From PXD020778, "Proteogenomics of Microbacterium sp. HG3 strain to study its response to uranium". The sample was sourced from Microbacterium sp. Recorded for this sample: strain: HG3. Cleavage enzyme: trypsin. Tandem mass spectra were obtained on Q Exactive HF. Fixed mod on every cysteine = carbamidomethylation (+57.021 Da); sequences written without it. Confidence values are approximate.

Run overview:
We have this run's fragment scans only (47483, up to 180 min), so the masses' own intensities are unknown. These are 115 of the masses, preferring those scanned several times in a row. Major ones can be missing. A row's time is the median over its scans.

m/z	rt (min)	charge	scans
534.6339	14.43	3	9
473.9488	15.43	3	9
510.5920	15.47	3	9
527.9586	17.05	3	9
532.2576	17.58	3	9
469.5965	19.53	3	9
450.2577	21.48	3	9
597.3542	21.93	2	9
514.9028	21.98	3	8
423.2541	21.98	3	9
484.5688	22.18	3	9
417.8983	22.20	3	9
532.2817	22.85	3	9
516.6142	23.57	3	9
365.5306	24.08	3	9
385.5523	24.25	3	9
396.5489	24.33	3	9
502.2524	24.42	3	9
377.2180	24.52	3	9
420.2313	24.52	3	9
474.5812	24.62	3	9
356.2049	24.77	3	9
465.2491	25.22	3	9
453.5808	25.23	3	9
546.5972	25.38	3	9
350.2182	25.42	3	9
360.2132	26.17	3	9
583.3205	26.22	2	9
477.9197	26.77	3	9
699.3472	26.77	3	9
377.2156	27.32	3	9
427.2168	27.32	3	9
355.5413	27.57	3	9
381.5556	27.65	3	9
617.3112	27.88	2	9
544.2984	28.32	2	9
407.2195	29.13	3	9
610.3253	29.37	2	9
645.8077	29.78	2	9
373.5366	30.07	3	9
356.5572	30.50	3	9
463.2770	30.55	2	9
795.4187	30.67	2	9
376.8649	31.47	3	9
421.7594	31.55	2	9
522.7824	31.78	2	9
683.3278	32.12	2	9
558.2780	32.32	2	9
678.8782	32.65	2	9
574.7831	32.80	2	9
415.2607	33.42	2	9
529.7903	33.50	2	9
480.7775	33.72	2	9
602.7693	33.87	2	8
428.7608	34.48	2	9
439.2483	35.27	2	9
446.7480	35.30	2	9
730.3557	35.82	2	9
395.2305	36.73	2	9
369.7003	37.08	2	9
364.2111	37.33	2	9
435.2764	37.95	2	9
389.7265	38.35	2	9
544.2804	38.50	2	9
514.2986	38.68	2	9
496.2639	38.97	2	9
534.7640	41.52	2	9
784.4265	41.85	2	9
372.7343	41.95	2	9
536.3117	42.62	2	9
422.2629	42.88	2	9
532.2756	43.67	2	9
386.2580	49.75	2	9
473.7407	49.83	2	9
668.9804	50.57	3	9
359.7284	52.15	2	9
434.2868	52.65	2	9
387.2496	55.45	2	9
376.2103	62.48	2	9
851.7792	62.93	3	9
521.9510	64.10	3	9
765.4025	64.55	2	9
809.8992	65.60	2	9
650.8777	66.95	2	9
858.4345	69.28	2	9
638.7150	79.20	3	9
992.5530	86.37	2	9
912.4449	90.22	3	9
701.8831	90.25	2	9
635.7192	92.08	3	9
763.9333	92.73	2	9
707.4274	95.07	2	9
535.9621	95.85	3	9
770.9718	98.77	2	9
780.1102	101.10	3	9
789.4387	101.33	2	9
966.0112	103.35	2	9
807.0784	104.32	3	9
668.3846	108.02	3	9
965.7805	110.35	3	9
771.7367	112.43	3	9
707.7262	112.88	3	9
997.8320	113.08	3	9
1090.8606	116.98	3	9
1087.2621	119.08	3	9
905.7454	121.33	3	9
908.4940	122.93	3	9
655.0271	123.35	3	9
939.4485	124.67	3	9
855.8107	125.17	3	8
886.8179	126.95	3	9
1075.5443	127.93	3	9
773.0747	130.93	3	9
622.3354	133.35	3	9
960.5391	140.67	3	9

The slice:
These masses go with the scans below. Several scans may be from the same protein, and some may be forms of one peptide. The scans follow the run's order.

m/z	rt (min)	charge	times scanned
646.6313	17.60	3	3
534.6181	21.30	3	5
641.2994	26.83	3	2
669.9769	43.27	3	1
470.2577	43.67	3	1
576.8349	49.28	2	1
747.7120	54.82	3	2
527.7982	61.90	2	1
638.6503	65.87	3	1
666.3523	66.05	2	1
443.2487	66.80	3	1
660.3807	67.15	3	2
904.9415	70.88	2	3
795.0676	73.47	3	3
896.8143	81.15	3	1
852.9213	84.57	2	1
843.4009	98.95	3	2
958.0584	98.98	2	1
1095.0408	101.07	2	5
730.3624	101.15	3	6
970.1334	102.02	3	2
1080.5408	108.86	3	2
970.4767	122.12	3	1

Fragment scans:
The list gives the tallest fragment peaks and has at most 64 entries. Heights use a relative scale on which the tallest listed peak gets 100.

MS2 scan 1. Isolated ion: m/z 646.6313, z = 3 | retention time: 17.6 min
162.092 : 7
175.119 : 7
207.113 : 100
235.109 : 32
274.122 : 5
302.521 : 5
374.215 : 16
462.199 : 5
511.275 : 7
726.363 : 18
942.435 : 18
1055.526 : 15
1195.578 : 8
Ions assigned: 207.11 a2, 235.11 b2, 726.36 y7, 942.44 y9, 374.22 y4, 1055.53 y10, 1195.58 y12-CH4SO, 511.28 y5, 175.12 y1, 462.20 b5-H2O
Peptide: SFTGSQAGM(+15.99)ITDSQHGAAR
Estimated probability: 0.90
Close rivals: -
From: Aspartate kinase (NMQ05_13965, A0ACD4B3Z8, Microbacterium maritypicum)

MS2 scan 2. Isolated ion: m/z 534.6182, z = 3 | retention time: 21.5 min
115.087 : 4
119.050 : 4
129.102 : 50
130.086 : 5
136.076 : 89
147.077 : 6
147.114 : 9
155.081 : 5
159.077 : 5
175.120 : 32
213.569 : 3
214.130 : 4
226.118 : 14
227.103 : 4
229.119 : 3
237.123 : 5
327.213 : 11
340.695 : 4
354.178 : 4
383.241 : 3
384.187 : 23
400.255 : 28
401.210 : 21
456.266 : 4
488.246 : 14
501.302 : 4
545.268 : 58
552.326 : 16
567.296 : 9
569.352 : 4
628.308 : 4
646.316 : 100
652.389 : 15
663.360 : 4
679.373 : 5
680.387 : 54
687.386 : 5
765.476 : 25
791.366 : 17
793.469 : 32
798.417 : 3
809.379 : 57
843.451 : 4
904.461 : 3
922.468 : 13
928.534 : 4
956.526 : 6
Ions assigned: 646.32 y6, 136.08 imm(Y), 545.27 y5, 809.38 y7, 680.39 b6, 175.12 y1, 793.47 b7, 765.48 a7, 384.19 y3-NH3, 401.21 y3, 791.37 y7-H2O, 552.33 b5, 652.39 a6, 488.25 y4, 226.12 int(PQ), 922.47 y8, 327.21 b3, 956.53 b8, 159.08 int(TG), 928.53 a8, 227.10 int(PE), 340.70 b6++, 354.18 int(PQQ), 663.36 b6-NH3, 214.13 int(GR), 628.31 y6-H2O, 904.46 y8-H2O
Peptide: IGRPQQLYTGSPER
Estimated probability: 0.99
Close rivals: -

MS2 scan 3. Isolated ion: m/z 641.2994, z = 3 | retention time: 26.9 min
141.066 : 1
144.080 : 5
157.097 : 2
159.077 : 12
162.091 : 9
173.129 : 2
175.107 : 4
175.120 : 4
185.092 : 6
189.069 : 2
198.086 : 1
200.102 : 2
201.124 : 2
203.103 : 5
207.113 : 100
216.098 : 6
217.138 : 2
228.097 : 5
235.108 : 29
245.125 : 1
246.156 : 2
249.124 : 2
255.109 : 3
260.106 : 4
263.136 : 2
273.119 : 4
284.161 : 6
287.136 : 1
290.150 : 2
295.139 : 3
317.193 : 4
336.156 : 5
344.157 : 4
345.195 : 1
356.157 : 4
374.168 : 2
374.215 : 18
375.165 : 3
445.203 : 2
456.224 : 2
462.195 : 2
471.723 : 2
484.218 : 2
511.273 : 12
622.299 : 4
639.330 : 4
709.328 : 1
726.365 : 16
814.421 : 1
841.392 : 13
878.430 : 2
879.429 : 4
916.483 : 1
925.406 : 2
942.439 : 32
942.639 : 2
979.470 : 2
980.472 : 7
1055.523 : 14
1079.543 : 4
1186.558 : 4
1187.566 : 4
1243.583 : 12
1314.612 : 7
Compared with scan 1, the neutral mass is about 16.00 Da lighter. Shared peaks include that scan's b2, y1, y4, y5, y7, y9 and y10.
Ions assigned: 207.11 a2, 942.44 y9, 235.11 b2, 374.22 y4, 726.37 y7, 1055.52 y10, 841.39 y8, 511.27 y5, 1243.58 y12, 159.08 int(TG), 1314.61 y13, 216.10 int(SQ), 336.16 b3, 1187.57 y11 M+1, 273.12 int(GSQ), 260.11 int(AGM), 175.12 y1, 344.16 int(GSQA), 639.33 y6, 317.19 y3, 622.30 y12++, 1186.56 y11, 255.11 int(GSQ-H2O), 375.17 b4-H2O, 374.17 int(TGSQ), 246.16 y2, 249.12 int(FT), 189.07 int(GM), 200.10 int(QA), 462.20 b5-H2O, 925.41 y9-NH3, 471.72 y9++, 141.07 int(TG-H2O), 198.09 int(SQ-H2O), 287.14 int(SQA)
Peptide: SFTGSQAGMITDSQHGAAR
Estimated probability: 0.99
Close rivals: -
From: Aspartate kinase (NMQ05_13965, A0ACD4B3Z8, Microbacterium maritypicum)

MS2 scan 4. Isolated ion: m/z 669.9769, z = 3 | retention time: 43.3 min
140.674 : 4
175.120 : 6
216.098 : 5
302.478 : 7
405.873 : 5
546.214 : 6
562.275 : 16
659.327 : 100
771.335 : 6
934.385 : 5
Ions assigned: 659.33 y6, 562.28 y5, 175.12 y1, 546.21 b4, 216.10 int(SQ), 934.39 b7
Peptide: MYHNPQYSSQIPGGWSR
Estimated probability: 0.90
Close rivals: -

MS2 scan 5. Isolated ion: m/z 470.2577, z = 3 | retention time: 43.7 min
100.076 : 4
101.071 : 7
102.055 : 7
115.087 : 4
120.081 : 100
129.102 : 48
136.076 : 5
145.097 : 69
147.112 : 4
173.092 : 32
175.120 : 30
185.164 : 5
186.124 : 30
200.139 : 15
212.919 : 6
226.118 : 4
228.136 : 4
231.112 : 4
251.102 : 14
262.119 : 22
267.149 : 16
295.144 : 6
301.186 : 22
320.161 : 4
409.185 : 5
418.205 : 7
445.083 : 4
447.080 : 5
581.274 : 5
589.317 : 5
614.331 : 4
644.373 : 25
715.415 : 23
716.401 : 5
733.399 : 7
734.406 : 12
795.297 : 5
Ions assigned: 120.08 imm(F), 145.10 a2, 129.10 y1-H2O, 173.09 b2, 186.12 y2-H2O, 644.37 y7, 715.42 y8, 262.12 int(FN), 301.19 y3, 267.15 int(FF-CO), 200.14 int(NI-CO), 295.14 int(FF), 581.27 b5, 409.19 int(FFN), 228.14 int(NI), 147.11 y1, 320.16 b3
Peptide: TAFFNIAGTGKPGK
Estimated probability: 0.99
Close rivals: -
From: Phosphate ABC transporter ATP-binding protein PstB (pstB, A0ACD4B3Y7, Microbacterium maritypicum)

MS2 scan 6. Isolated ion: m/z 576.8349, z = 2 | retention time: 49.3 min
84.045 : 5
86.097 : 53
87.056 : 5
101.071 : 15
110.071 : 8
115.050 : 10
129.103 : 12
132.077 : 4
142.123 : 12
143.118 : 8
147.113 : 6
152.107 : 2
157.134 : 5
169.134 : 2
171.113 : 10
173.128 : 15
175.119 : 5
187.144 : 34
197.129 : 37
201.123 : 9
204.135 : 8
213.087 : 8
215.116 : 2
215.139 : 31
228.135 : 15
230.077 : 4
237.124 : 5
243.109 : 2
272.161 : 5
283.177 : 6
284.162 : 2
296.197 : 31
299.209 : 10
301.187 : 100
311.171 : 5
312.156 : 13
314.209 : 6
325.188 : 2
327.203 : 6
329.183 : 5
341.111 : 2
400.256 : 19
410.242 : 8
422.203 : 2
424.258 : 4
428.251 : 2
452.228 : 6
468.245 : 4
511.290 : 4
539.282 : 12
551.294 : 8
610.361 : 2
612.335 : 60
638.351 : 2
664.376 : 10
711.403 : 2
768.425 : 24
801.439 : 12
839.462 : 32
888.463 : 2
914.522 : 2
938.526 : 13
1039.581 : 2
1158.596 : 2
Ions assigned: 301.19 y3, 612.34 y6, 86.10 imm(L/I), 197.13 b2-H2O, 187.14 a2, 839.46 y9, 215.14 b2, 296.20 b3-H2O, 768.43 y8, 400.26 y4, 173.13 int(TV-CO), 228.14 int(VAG), 938.53 y10, 312.16 int(VPD), 129.10 y1-H2O, 171.11 int(VA), 201.12 int(TV), 143.12 int(VA-CO), 204.14 y2, 213.09 int(PD), 314.21 b3, 147.11 y1, 283.18 y3-H2O, 327.20 int(VAGV), 272.16 int(TVA), 329.18 int(TVAG), 511.29 y11-H2O++, 424.26 b5-H2O, 284.16 y3-NH3, 711.40 y7, 1039.58 y11, 325.19 int(AGVP)
Peptide: ITVAGVPDVPGK
Estimated probability: 0.99
Close rivals: -
From: Aspartate kinase (NMQ05_13965, A0ACD4B3Z8, Microbacterium maritypicum)
Apparently also in the isolation window: GGQDGGVDEIHLVYNR [z=3] - 115.05 b2, 175.12 y1, 243.11 b3, 452.23 y3, 551.29 y4, 664.38 y5, 801.44 y6, 914.52 y7, 1158.60 y9

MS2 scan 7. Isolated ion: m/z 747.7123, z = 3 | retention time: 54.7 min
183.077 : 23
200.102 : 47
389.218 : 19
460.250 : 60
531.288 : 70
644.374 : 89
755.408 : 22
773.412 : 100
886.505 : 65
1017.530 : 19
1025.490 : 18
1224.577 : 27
Ions assigned: 773.41 y8, 644.37 y7, 531.29 y6, 886.51 y9, 460.25 y5, 200.10 b2, 1224.58 b11, 183.08 b2-NH3, 755.41 y8-H2O, 1017.53 y10, 389.22 y4
Peptide: AQKLDHVSSEEMLELAANGAK
Estimated probability: 0.90
Close rivals: -
From: Aspartate kinase (NMQ05_13965, A0ACD4B3Z8, Microbacterium maritypicum)

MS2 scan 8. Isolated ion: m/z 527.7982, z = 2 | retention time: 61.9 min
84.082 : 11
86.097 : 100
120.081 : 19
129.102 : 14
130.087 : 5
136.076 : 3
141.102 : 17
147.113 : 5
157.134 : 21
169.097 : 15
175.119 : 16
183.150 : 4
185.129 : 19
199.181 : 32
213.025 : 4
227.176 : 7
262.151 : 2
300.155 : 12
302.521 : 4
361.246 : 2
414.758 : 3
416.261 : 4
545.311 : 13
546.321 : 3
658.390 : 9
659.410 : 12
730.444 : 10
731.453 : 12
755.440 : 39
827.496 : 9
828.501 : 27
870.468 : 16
Ions assigned: 86.10 imm(L/I), 755.44 y6, 157.13 a2, 185.13 b2, 175.12 y1, 870.47 y7, 545.31 y4, 300.16 b3, 658.39 y5, 416.26 y3
Peptide: LADPLEQLR
Estimated probability: 0.99
Close rivals: -

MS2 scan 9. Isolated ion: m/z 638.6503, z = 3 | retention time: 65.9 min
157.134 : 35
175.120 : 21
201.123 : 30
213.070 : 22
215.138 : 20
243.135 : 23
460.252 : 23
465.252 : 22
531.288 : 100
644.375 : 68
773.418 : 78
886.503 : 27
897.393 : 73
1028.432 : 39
Against scan 7, the neutral mass is about 327.19 Da lighter. Recurring here: that scan's y5, y6, y7, y8 and y9. Moved by the same mass: that scan's b11 to 897.39 (b8 here).
Ions assigned: 531.29 y6, 773.42 y8, 897.39 b8, 644.38 y7, 1028.43 b9, 201.12 a2, 886.50 y9, 460.25 y5, 243.14 int(LE), 465.25 b4, 215.14 int(LE-CO)
Peptide: LDHVSSEEMLELAANGAK
Estimated probability: 0.90
Close rivals: -
From: Aspartate kinase (NMQ05_13965, A0ACD4B3Z8, Microbacterium maritypicum)

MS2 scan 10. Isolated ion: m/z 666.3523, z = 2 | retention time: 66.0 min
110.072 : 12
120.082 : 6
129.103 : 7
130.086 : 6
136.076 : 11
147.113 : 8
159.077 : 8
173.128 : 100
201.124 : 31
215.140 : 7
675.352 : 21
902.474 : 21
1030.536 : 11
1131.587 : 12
Ions assigned: 173.13 a2, 201.12 b2, 675.35 y5, 902.47 y7, 1131.59 y10, 1030.54 y9, 159.08 int(TG), 147.11 y1, 215.14 int(LT), 129.10 y1-H2O, 130.09 y1-NH3
Peptide: SLTGANLWNEVK
Estimated probability: 0.90
Close rivals: -
From: Phosphate ABC transporter ATP-binding protein PstB (pstB, A0ACD4B3Y7, Microbacterium maritypicum)

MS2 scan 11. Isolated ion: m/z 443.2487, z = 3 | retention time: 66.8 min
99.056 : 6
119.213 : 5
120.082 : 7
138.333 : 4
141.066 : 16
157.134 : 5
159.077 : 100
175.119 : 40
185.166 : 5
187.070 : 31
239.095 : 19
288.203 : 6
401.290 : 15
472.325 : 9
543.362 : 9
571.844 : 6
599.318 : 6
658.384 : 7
Ions assigned: 159.08 a2, 175.12 y1, 187.07 b2, 401.29 y3, 543.36 y5, 472.33 y4, 658.38 y6, 288.20 y2
Peptide: DALDRVDAALLR
Estimated probability: 0.99
Close rivals: -

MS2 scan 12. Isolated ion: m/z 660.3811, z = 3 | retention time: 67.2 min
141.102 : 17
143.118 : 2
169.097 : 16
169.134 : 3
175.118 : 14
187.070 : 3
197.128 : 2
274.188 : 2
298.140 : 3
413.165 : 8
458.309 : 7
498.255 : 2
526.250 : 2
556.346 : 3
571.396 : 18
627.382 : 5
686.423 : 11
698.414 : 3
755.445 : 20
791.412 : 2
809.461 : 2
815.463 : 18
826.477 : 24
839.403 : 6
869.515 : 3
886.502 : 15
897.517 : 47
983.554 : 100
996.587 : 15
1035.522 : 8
Ions assigned: 983.55 y9, 897.52 b11, 826.48 b10, 755.45 b9, 815.46 y7, 571.40 y5, 169.10 b2-NH3, 996.59 b12, 886.50 y8, 175.12 y1, 686.42 y6, 413.17 int(PAED), 458.31 y4, 627.38 b7, 298.14 int(PAE), 169.13 int(VP-CO), 556.35 b6, 698.41 b8, 274.19 y2, 809.46 b10-NH3, 526.25 int(PAEDI), 197.13 int(VP)
Peptide: KGVTGLAAGAAVPAEDIALVR
Estimated probability: 0.75
Close rivals: KGVTGLAAGAAVPAEDLALVR 0.25
The sequence fits with Ile and with Leu.
From: Pyrroline-5-carboxylate reductase (proC, A0AAD3X123, Microbacterium maritypicum)

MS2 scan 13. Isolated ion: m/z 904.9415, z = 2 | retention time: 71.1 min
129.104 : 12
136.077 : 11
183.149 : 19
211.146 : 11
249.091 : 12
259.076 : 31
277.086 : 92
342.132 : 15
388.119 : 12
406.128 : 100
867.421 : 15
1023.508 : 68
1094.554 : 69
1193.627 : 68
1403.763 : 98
Ions assigned: 406.13 b3, 1403.76 y14, 277.09 b2, 1094.55 y11, 1023.51 y10, 1193.63 y12, 259.08 b2-H2O, 183.15 int(PI-CO), 867.42 y8, 342.13 b3-CH4SO, 249.09 a2, 388.12 b3-H2O, 129.10 y1-H2O, 211.15 int(PI)
Peptide: M(+15.99)EEPIVAGVATDFSQAK
Estimated probability: 0.90
Close rivals: -
From: Aspartate kinase (NMQ05_13965, A0ACD4B3Z8, Microbacterium maritypicum)

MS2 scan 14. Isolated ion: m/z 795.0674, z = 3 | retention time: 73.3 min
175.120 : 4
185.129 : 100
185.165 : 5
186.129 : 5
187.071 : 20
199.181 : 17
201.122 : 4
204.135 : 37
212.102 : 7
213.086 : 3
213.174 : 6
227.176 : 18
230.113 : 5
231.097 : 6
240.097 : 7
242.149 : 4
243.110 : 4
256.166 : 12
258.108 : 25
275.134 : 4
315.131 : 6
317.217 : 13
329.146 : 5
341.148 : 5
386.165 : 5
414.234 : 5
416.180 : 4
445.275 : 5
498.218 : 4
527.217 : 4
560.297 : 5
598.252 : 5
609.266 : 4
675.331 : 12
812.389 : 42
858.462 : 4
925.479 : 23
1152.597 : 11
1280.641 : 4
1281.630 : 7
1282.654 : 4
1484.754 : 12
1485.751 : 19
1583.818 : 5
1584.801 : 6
Ions assigned: 185.13 b2, 812.39 y7, 204.14 y2, 258.11 int(EQ), 925.48 y8, 187.07 int(GE), 1485.75 y13 M+1, 227.18 int(LI), 199.18 int(LI-CO), 317.22 y3, 1484.75 y13, 256.17 b3, 675.33 y6, 1152.60 y10, 212.10 int(QT-H2O), 240.10 int(EQ-H2O), 315.13 int(GEQ), 231.10 int(TE), 445.28 y4, 560.30 y5, 230.11 int(QT), 1583.82 y14, 386.17 int(AGEQ), 242.15 int(QI), 1280.64 y11, 416.18 int(GEQT), 243.11 int(QN), 213.09 int(TE-H2O)
Peptide: ALAGEQTEVGFQNLIHDDQIGK
Estimated probability: 0.99
Close rivals: -
From: Aspartate kinase (NMQ05_13965, A0ACD4B3Z8, Microbacterium maritypicum)

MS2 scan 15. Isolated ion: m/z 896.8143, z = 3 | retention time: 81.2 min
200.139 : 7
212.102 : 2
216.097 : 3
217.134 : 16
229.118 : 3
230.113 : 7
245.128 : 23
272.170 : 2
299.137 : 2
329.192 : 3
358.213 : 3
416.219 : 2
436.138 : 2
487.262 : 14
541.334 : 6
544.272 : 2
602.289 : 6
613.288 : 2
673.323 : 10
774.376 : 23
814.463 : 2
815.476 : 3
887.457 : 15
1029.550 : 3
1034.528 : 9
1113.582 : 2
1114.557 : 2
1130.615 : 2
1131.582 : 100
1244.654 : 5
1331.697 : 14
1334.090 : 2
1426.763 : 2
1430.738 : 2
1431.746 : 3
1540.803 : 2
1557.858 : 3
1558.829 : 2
Ions assigned: 1131.58 y11, 774.38 y8, 245.13 int(PF), 217.13 int(PF-CO), 887.46 y9, 487.26 y5, 1331.70 y13, 673.32 y7, 1034.53 y10, 230.11 int(QT), 200.14 b2, 602.29 y6, 541.33 b5, 1244.65 y12, 329.19 y3, 216.10 int(SQ), 1431.75 y14 M+1, 358.21 int(LPF), 1557.86 b15, 1029.55 b10, 229.12 int(VE), 1558.83 y15, 1113.58 b11-NH3, 1430.74 y14, 814.46 b8, 1130.62 b11, 212.10 int(QT-H2O), 416.22 y4, 1540.80 b15-NH3, 1426.76 b14-H2O, 272.17 y2, 1114.56 y11-NH3
Peptide: AKVELSSVSQTQVSLPFITADASGPR
Estimated probability: 0.99
Close rivals: -

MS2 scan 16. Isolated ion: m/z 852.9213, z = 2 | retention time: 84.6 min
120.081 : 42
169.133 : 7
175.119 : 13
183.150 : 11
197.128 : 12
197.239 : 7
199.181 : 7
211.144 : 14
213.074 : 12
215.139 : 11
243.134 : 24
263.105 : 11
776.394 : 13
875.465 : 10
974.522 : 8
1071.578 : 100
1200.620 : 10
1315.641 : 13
Ions assigned: 1071.58 y10, 120.08 imm(F), 243.13 b2, 1315.64 y12, 175.12 y1, 776.39 y7, 197.13 int(PV), 263.11 int(FD), 215.14 a2, 875.47 y8, 1200.62 y11, 974.52 y9, 169.13 int(PV-CO)
Peptide: ELFDEPVVNEIASSR
Estimated probability: 0.90
Close rivals: -

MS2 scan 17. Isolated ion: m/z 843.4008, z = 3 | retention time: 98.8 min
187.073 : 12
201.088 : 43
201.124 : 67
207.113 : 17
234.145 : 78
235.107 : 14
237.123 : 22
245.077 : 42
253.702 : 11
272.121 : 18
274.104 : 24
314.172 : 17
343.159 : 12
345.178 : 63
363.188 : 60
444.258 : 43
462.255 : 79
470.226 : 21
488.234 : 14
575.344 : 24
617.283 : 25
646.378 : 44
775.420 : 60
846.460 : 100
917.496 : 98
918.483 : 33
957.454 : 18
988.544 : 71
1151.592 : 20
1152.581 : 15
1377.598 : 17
Ions assigned: 846.46 y8, 917.50 y9, 462.26 y4, 234.15 y2, 988.54 y10, 201.12 b2, 345.18 y3-H2O, 363.19 y3, 775.42 y7, 646.38 y6, 201.09 int(AE), 245.08 int(DE), 617.28 b6, 274.10 int(SAD), 575.34 y5, 470.23 b5-H2O, 1151.59 y11, 957.45 b10-H2O, 1377.60 b14, 314.17 int(EAL), 207.11 int(YA-CO), 488.23 b5, 235.11 int(YA), 187.07 int(DA), 343.16 int(AAAE)
Peptide: SLTDAETGSISADEYAAAEALVESK
Estimated probability: 0.99
Close rivals: -

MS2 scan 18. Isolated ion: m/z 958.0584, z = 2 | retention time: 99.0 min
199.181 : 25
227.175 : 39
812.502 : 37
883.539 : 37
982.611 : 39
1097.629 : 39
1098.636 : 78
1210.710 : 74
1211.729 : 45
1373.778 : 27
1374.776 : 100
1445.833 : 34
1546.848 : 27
Ions assigned: 1374.78 y13 M+1, 1098.64 y11 M+1, 1210.71 y12, 1097.63 y11, 982.61 y10, 227.18 b2, 812.50 y8, 883.54 y9, 1373.78 y13, 199.18 a2
Peptide: ILAATAYLDVAPTVVAVAR with an M+1 precursor
Estimated probability: 0.90
Close rivals: -

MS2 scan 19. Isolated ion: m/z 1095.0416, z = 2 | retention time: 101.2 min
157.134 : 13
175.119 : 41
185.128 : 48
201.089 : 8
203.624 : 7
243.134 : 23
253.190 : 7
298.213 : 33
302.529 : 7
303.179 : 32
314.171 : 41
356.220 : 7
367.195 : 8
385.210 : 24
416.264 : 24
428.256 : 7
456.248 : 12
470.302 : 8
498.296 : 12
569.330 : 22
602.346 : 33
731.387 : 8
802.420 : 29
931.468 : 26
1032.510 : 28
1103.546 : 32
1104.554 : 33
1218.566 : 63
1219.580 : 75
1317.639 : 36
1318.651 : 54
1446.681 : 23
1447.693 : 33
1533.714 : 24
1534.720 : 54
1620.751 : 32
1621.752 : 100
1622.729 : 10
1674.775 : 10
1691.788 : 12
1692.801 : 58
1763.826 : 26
Ions assigned: 1219.58 y10 M+1, 1218.57 y10, 1318.65 y11 M+1, 185.13 b2, 175.12 y1, 314.17 int(LEA), 1317.64 y11, 602.35 y4, 1104.55 y9 M+1, 298.21 b3, 1447.69 y12 M+1, 1620.75 y14, 1103.55 y9, 303.18 y2, 802.42 y6, 1032.51 y8, 931.47 y7, 385.21 int(LEAA), 1533.71 y13, 416.26 y3, 243.13 int(LE), 1446.68 y12, 569.33 b6, 157.13 a2, 498.30 b5, 1691.79 y15, 1674.78 y15-NH3, 731.39 y5, 356.22 int(LLE)
Peptide: ALLEAASSEVDATEAEWLQR
Estimated probability: 0.99
Close rivals: -

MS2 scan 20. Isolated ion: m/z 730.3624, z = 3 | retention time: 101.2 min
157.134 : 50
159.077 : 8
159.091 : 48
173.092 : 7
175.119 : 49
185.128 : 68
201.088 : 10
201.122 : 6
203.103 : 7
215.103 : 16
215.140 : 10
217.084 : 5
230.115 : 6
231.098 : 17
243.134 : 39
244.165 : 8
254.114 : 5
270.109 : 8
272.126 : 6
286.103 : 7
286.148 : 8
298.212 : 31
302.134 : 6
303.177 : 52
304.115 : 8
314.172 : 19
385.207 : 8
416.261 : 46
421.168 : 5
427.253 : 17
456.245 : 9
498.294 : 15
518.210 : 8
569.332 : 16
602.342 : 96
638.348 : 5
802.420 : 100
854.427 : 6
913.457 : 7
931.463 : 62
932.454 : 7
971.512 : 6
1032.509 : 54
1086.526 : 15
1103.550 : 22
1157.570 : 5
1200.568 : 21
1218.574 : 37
The same neutral mass as scan 19, at another charge and at about the same time. Shared peaks include that scan's y2, y3, y4, y6, y7, y8, y9 and y10.
Ions assigned: 802.42 y6, 602.34 y4, 185.13 b2, 931.46 y7, 1032.51 y8, 303.18 y2, 157.13 a2, 175.12 y1, 159.09 imm(W), 416.26 y3, 243.13 int(LE), 1218.57 y10, 298.21 b3, 1103.55 y9, 1200.57 y10-H2O, 314.17 int(LEA), 231.10 int(TE), 427.25 b4, 569.33 b6, 215.10 int(VD), 498.29 b5, 1086.53 b11, 215.14 int(LE-CO), 201.09 int(EA), 159.08 int(AS), 385.21 int(LEAA), 286.15 y2-NH3, 304.12 int(SSE), 203.10 int(TE-CO), 286.10 int(SSE-H2O), 173.09 int(AT), 913.46 y7-H2O, 854.43 b9-H2O, 272.13 int(EAA), 971.51 b10, 302.13 int(ATE), 230.12 int(AAS), 254.11 int(EAA-H2O), 1157.57 b12, 638.35 b7-H2O, 217.08 int(SE)
Peptide: ALLEAASSEVDATEAEWLQR
Estimated probability: 0.99
Close rivals: -

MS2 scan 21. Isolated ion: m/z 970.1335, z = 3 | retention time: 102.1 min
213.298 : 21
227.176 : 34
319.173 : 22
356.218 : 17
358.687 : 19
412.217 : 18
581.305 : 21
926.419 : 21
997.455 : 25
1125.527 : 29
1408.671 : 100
Ions assigned: 1408.67 y13, 227.18 b2, 1125.53 y10, 997.46 y9, 319.17 y3, 926.42 y8, 581.31 y5, 412.22 int(PSVQ), 356.22 b3
Peptide: LIEYDDTTSIFTTPSVQATEDYVSGR
Estimated probability: 0.90
Close rivals: -
From: Phosphate ABC transporter ATP-binding protein PstB (pstB, A0ACD4B3Y7, Microbacterium maritypicum)

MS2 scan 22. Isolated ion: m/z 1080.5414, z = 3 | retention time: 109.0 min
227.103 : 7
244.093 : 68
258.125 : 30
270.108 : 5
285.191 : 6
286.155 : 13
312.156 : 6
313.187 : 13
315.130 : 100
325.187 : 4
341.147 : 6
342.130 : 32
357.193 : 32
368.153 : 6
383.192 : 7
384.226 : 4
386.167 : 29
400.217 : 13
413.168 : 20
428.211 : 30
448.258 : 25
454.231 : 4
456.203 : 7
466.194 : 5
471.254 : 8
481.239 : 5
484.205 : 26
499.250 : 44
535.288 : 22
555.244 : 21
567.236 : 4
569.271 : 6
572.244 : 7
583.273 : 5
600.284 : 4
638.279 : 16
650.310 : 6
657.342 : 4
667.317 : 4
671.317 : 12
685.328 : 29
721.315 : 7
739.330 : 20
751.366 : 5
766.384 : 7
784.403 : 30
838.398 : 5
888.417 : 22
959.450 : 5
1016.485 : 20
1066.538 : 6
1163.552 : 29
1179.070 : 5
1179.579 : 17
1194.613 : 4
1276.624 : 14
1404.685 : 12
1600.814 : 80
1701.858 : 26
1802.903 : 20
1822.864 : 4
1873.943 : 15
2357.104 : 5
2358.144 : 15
Ions assigned: 315.13 b4, 1600.81 y15, 244.09 b3, 499.25 b6, 357.19 int(AWV), 342.13 int(PED), 258.13 int(AW), 784.40 b8, 428.21 b5, 1163.55 y11, 685.33 b7, 1701.86 y16, 484.21 int(PEDAA), 448.26 y4, 535.29 y5, 888.42 y8, 555.24 int(PEDAAA), 413.17 int(PEDA), 1016.49 y10, 1802.90 y17, 1873.94 y18, 1276.62 y12, 313.19 int(GAAI), 286.16 int(WV), 400.22 a5, 1404.69 y13, 471.25 a6, 227.10 int(PE), 766.38 b8-H2O, 650.31 y6, 1179.07 y23++, 751.37 y7, 2357.10 y23, 959.45 y9, 481.24 b6-H2O, 667.32 b7-H2O, 325.19 int(PVQ)
Peptide: DGAAIAWVVPEDAAATTPVQIFGAHTDSPGFK
Estimated probability: 0.99
Close rivals: -

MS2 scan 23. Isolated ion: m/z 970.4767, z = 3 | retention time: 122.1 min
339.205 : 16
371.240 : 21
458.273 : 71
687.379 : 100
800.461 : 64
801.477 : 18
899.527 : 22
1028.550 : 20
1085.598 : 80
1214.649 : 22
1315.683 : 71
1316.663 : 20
Ions assigned: 687.38 y6, 1085.60 y10, 458.27 y4, 1315.68 y12, 800.46 y7, 1214.65 y11, 899.53 y8, 371.24 y3, 339.21 int(PIQ)
Peptide: TDYDDIDFSPIQALTEGEVITQSPVR
Estimated probability: 0.90
Close rivals: -

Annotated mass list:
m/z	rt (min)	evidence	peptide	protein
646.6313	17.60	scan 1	SFTGSQAGM(+15.99)ITDSQHGAAR	Aspartate kinase (A0ACD4B3Z8)
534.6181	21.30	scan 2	IGRPQQLYTGSPER	-
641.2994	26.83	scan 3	SFTGSQAGMITDSQHGAAR	Aspartate kinase (A0ACD4B3Z8)
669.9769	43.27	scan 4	MYHNPQYSSQIPGGWSR	-
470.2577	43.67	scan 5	TAFFNIAGTGKPGK	pstB
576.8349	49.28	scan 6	ITVAGVPDVPGK	Aspartate kinase (A0ACD4B3Z8)
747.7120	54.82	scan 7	AQKLDHVSSEEMLELAANGAK	Aspartate kinase (A0ACD4B3Z8)
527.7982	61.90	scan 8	LADPLEQLR	-
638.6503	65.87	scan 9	LDHVSSEEMLELAANGAK	Aspartate kinase (A0ACD4B3Z8)
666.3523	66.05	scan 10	SLTGANLWNEVK	pstB
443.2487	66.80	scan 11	DALDRVDAALLR	-
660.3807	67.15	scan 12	KGVTGLAAGAAVPAEDIALVR (I or L uncertain)	proC
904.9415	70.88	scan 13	M(+15.99)EEPIVAGVATDFSQAK	Aspartate kinase (A0ACD4B3Z8)
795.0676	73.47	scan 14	ALAGEQTEVGFQNLIHDDQIGK	Aspartate kinase (A0ACD4B3Z8)
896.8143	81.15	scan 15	AKVELSSVSQTQVSLPFITADASGPR	-
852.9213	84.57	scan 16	ELFDEPVVNEIASSR	-
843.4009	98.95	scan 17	SLTDAETGSISADEYAAAEALVESK	-
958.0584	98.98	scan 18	ILAATAYLDVAPTVVAVAR with an M+1 precursor	-
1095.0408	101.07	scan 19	ALLEAASSEVDATEAEWLQR	-
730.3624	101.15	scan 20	ALLEAASSEVDATEAEWLQR	-
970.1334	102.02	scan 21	LIEYDDTTSIFTTPSVQATEDYVSGR	pstB
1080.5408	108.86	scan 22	DGAAIAWVVPEDAAATTPVQIFGAHTDSPGFK	-
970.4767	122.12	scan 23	TDYDDIDFSPIQALTEGEVITQSPVR	-

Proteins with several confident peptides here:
- Scans 1, 3, 6, 7, 9, 13 and 14: 6 peptides of Aspartate kinase (NMQ05_13965, A0ACD4B3Z8, Microbacterium maritypicum). These scans cover residues 94-112, 190-210, 257-285 and 330-351 of its 426 residues.
- Scans 5, 10 and 21: 3 peptides of Phosphate ABC transporter ATP-binding protein PstB (pstB, A0ACD4B3Y7, Microbacterium maritypicum). These scans cover residues 129-140 and 218-257 of its 259 residues.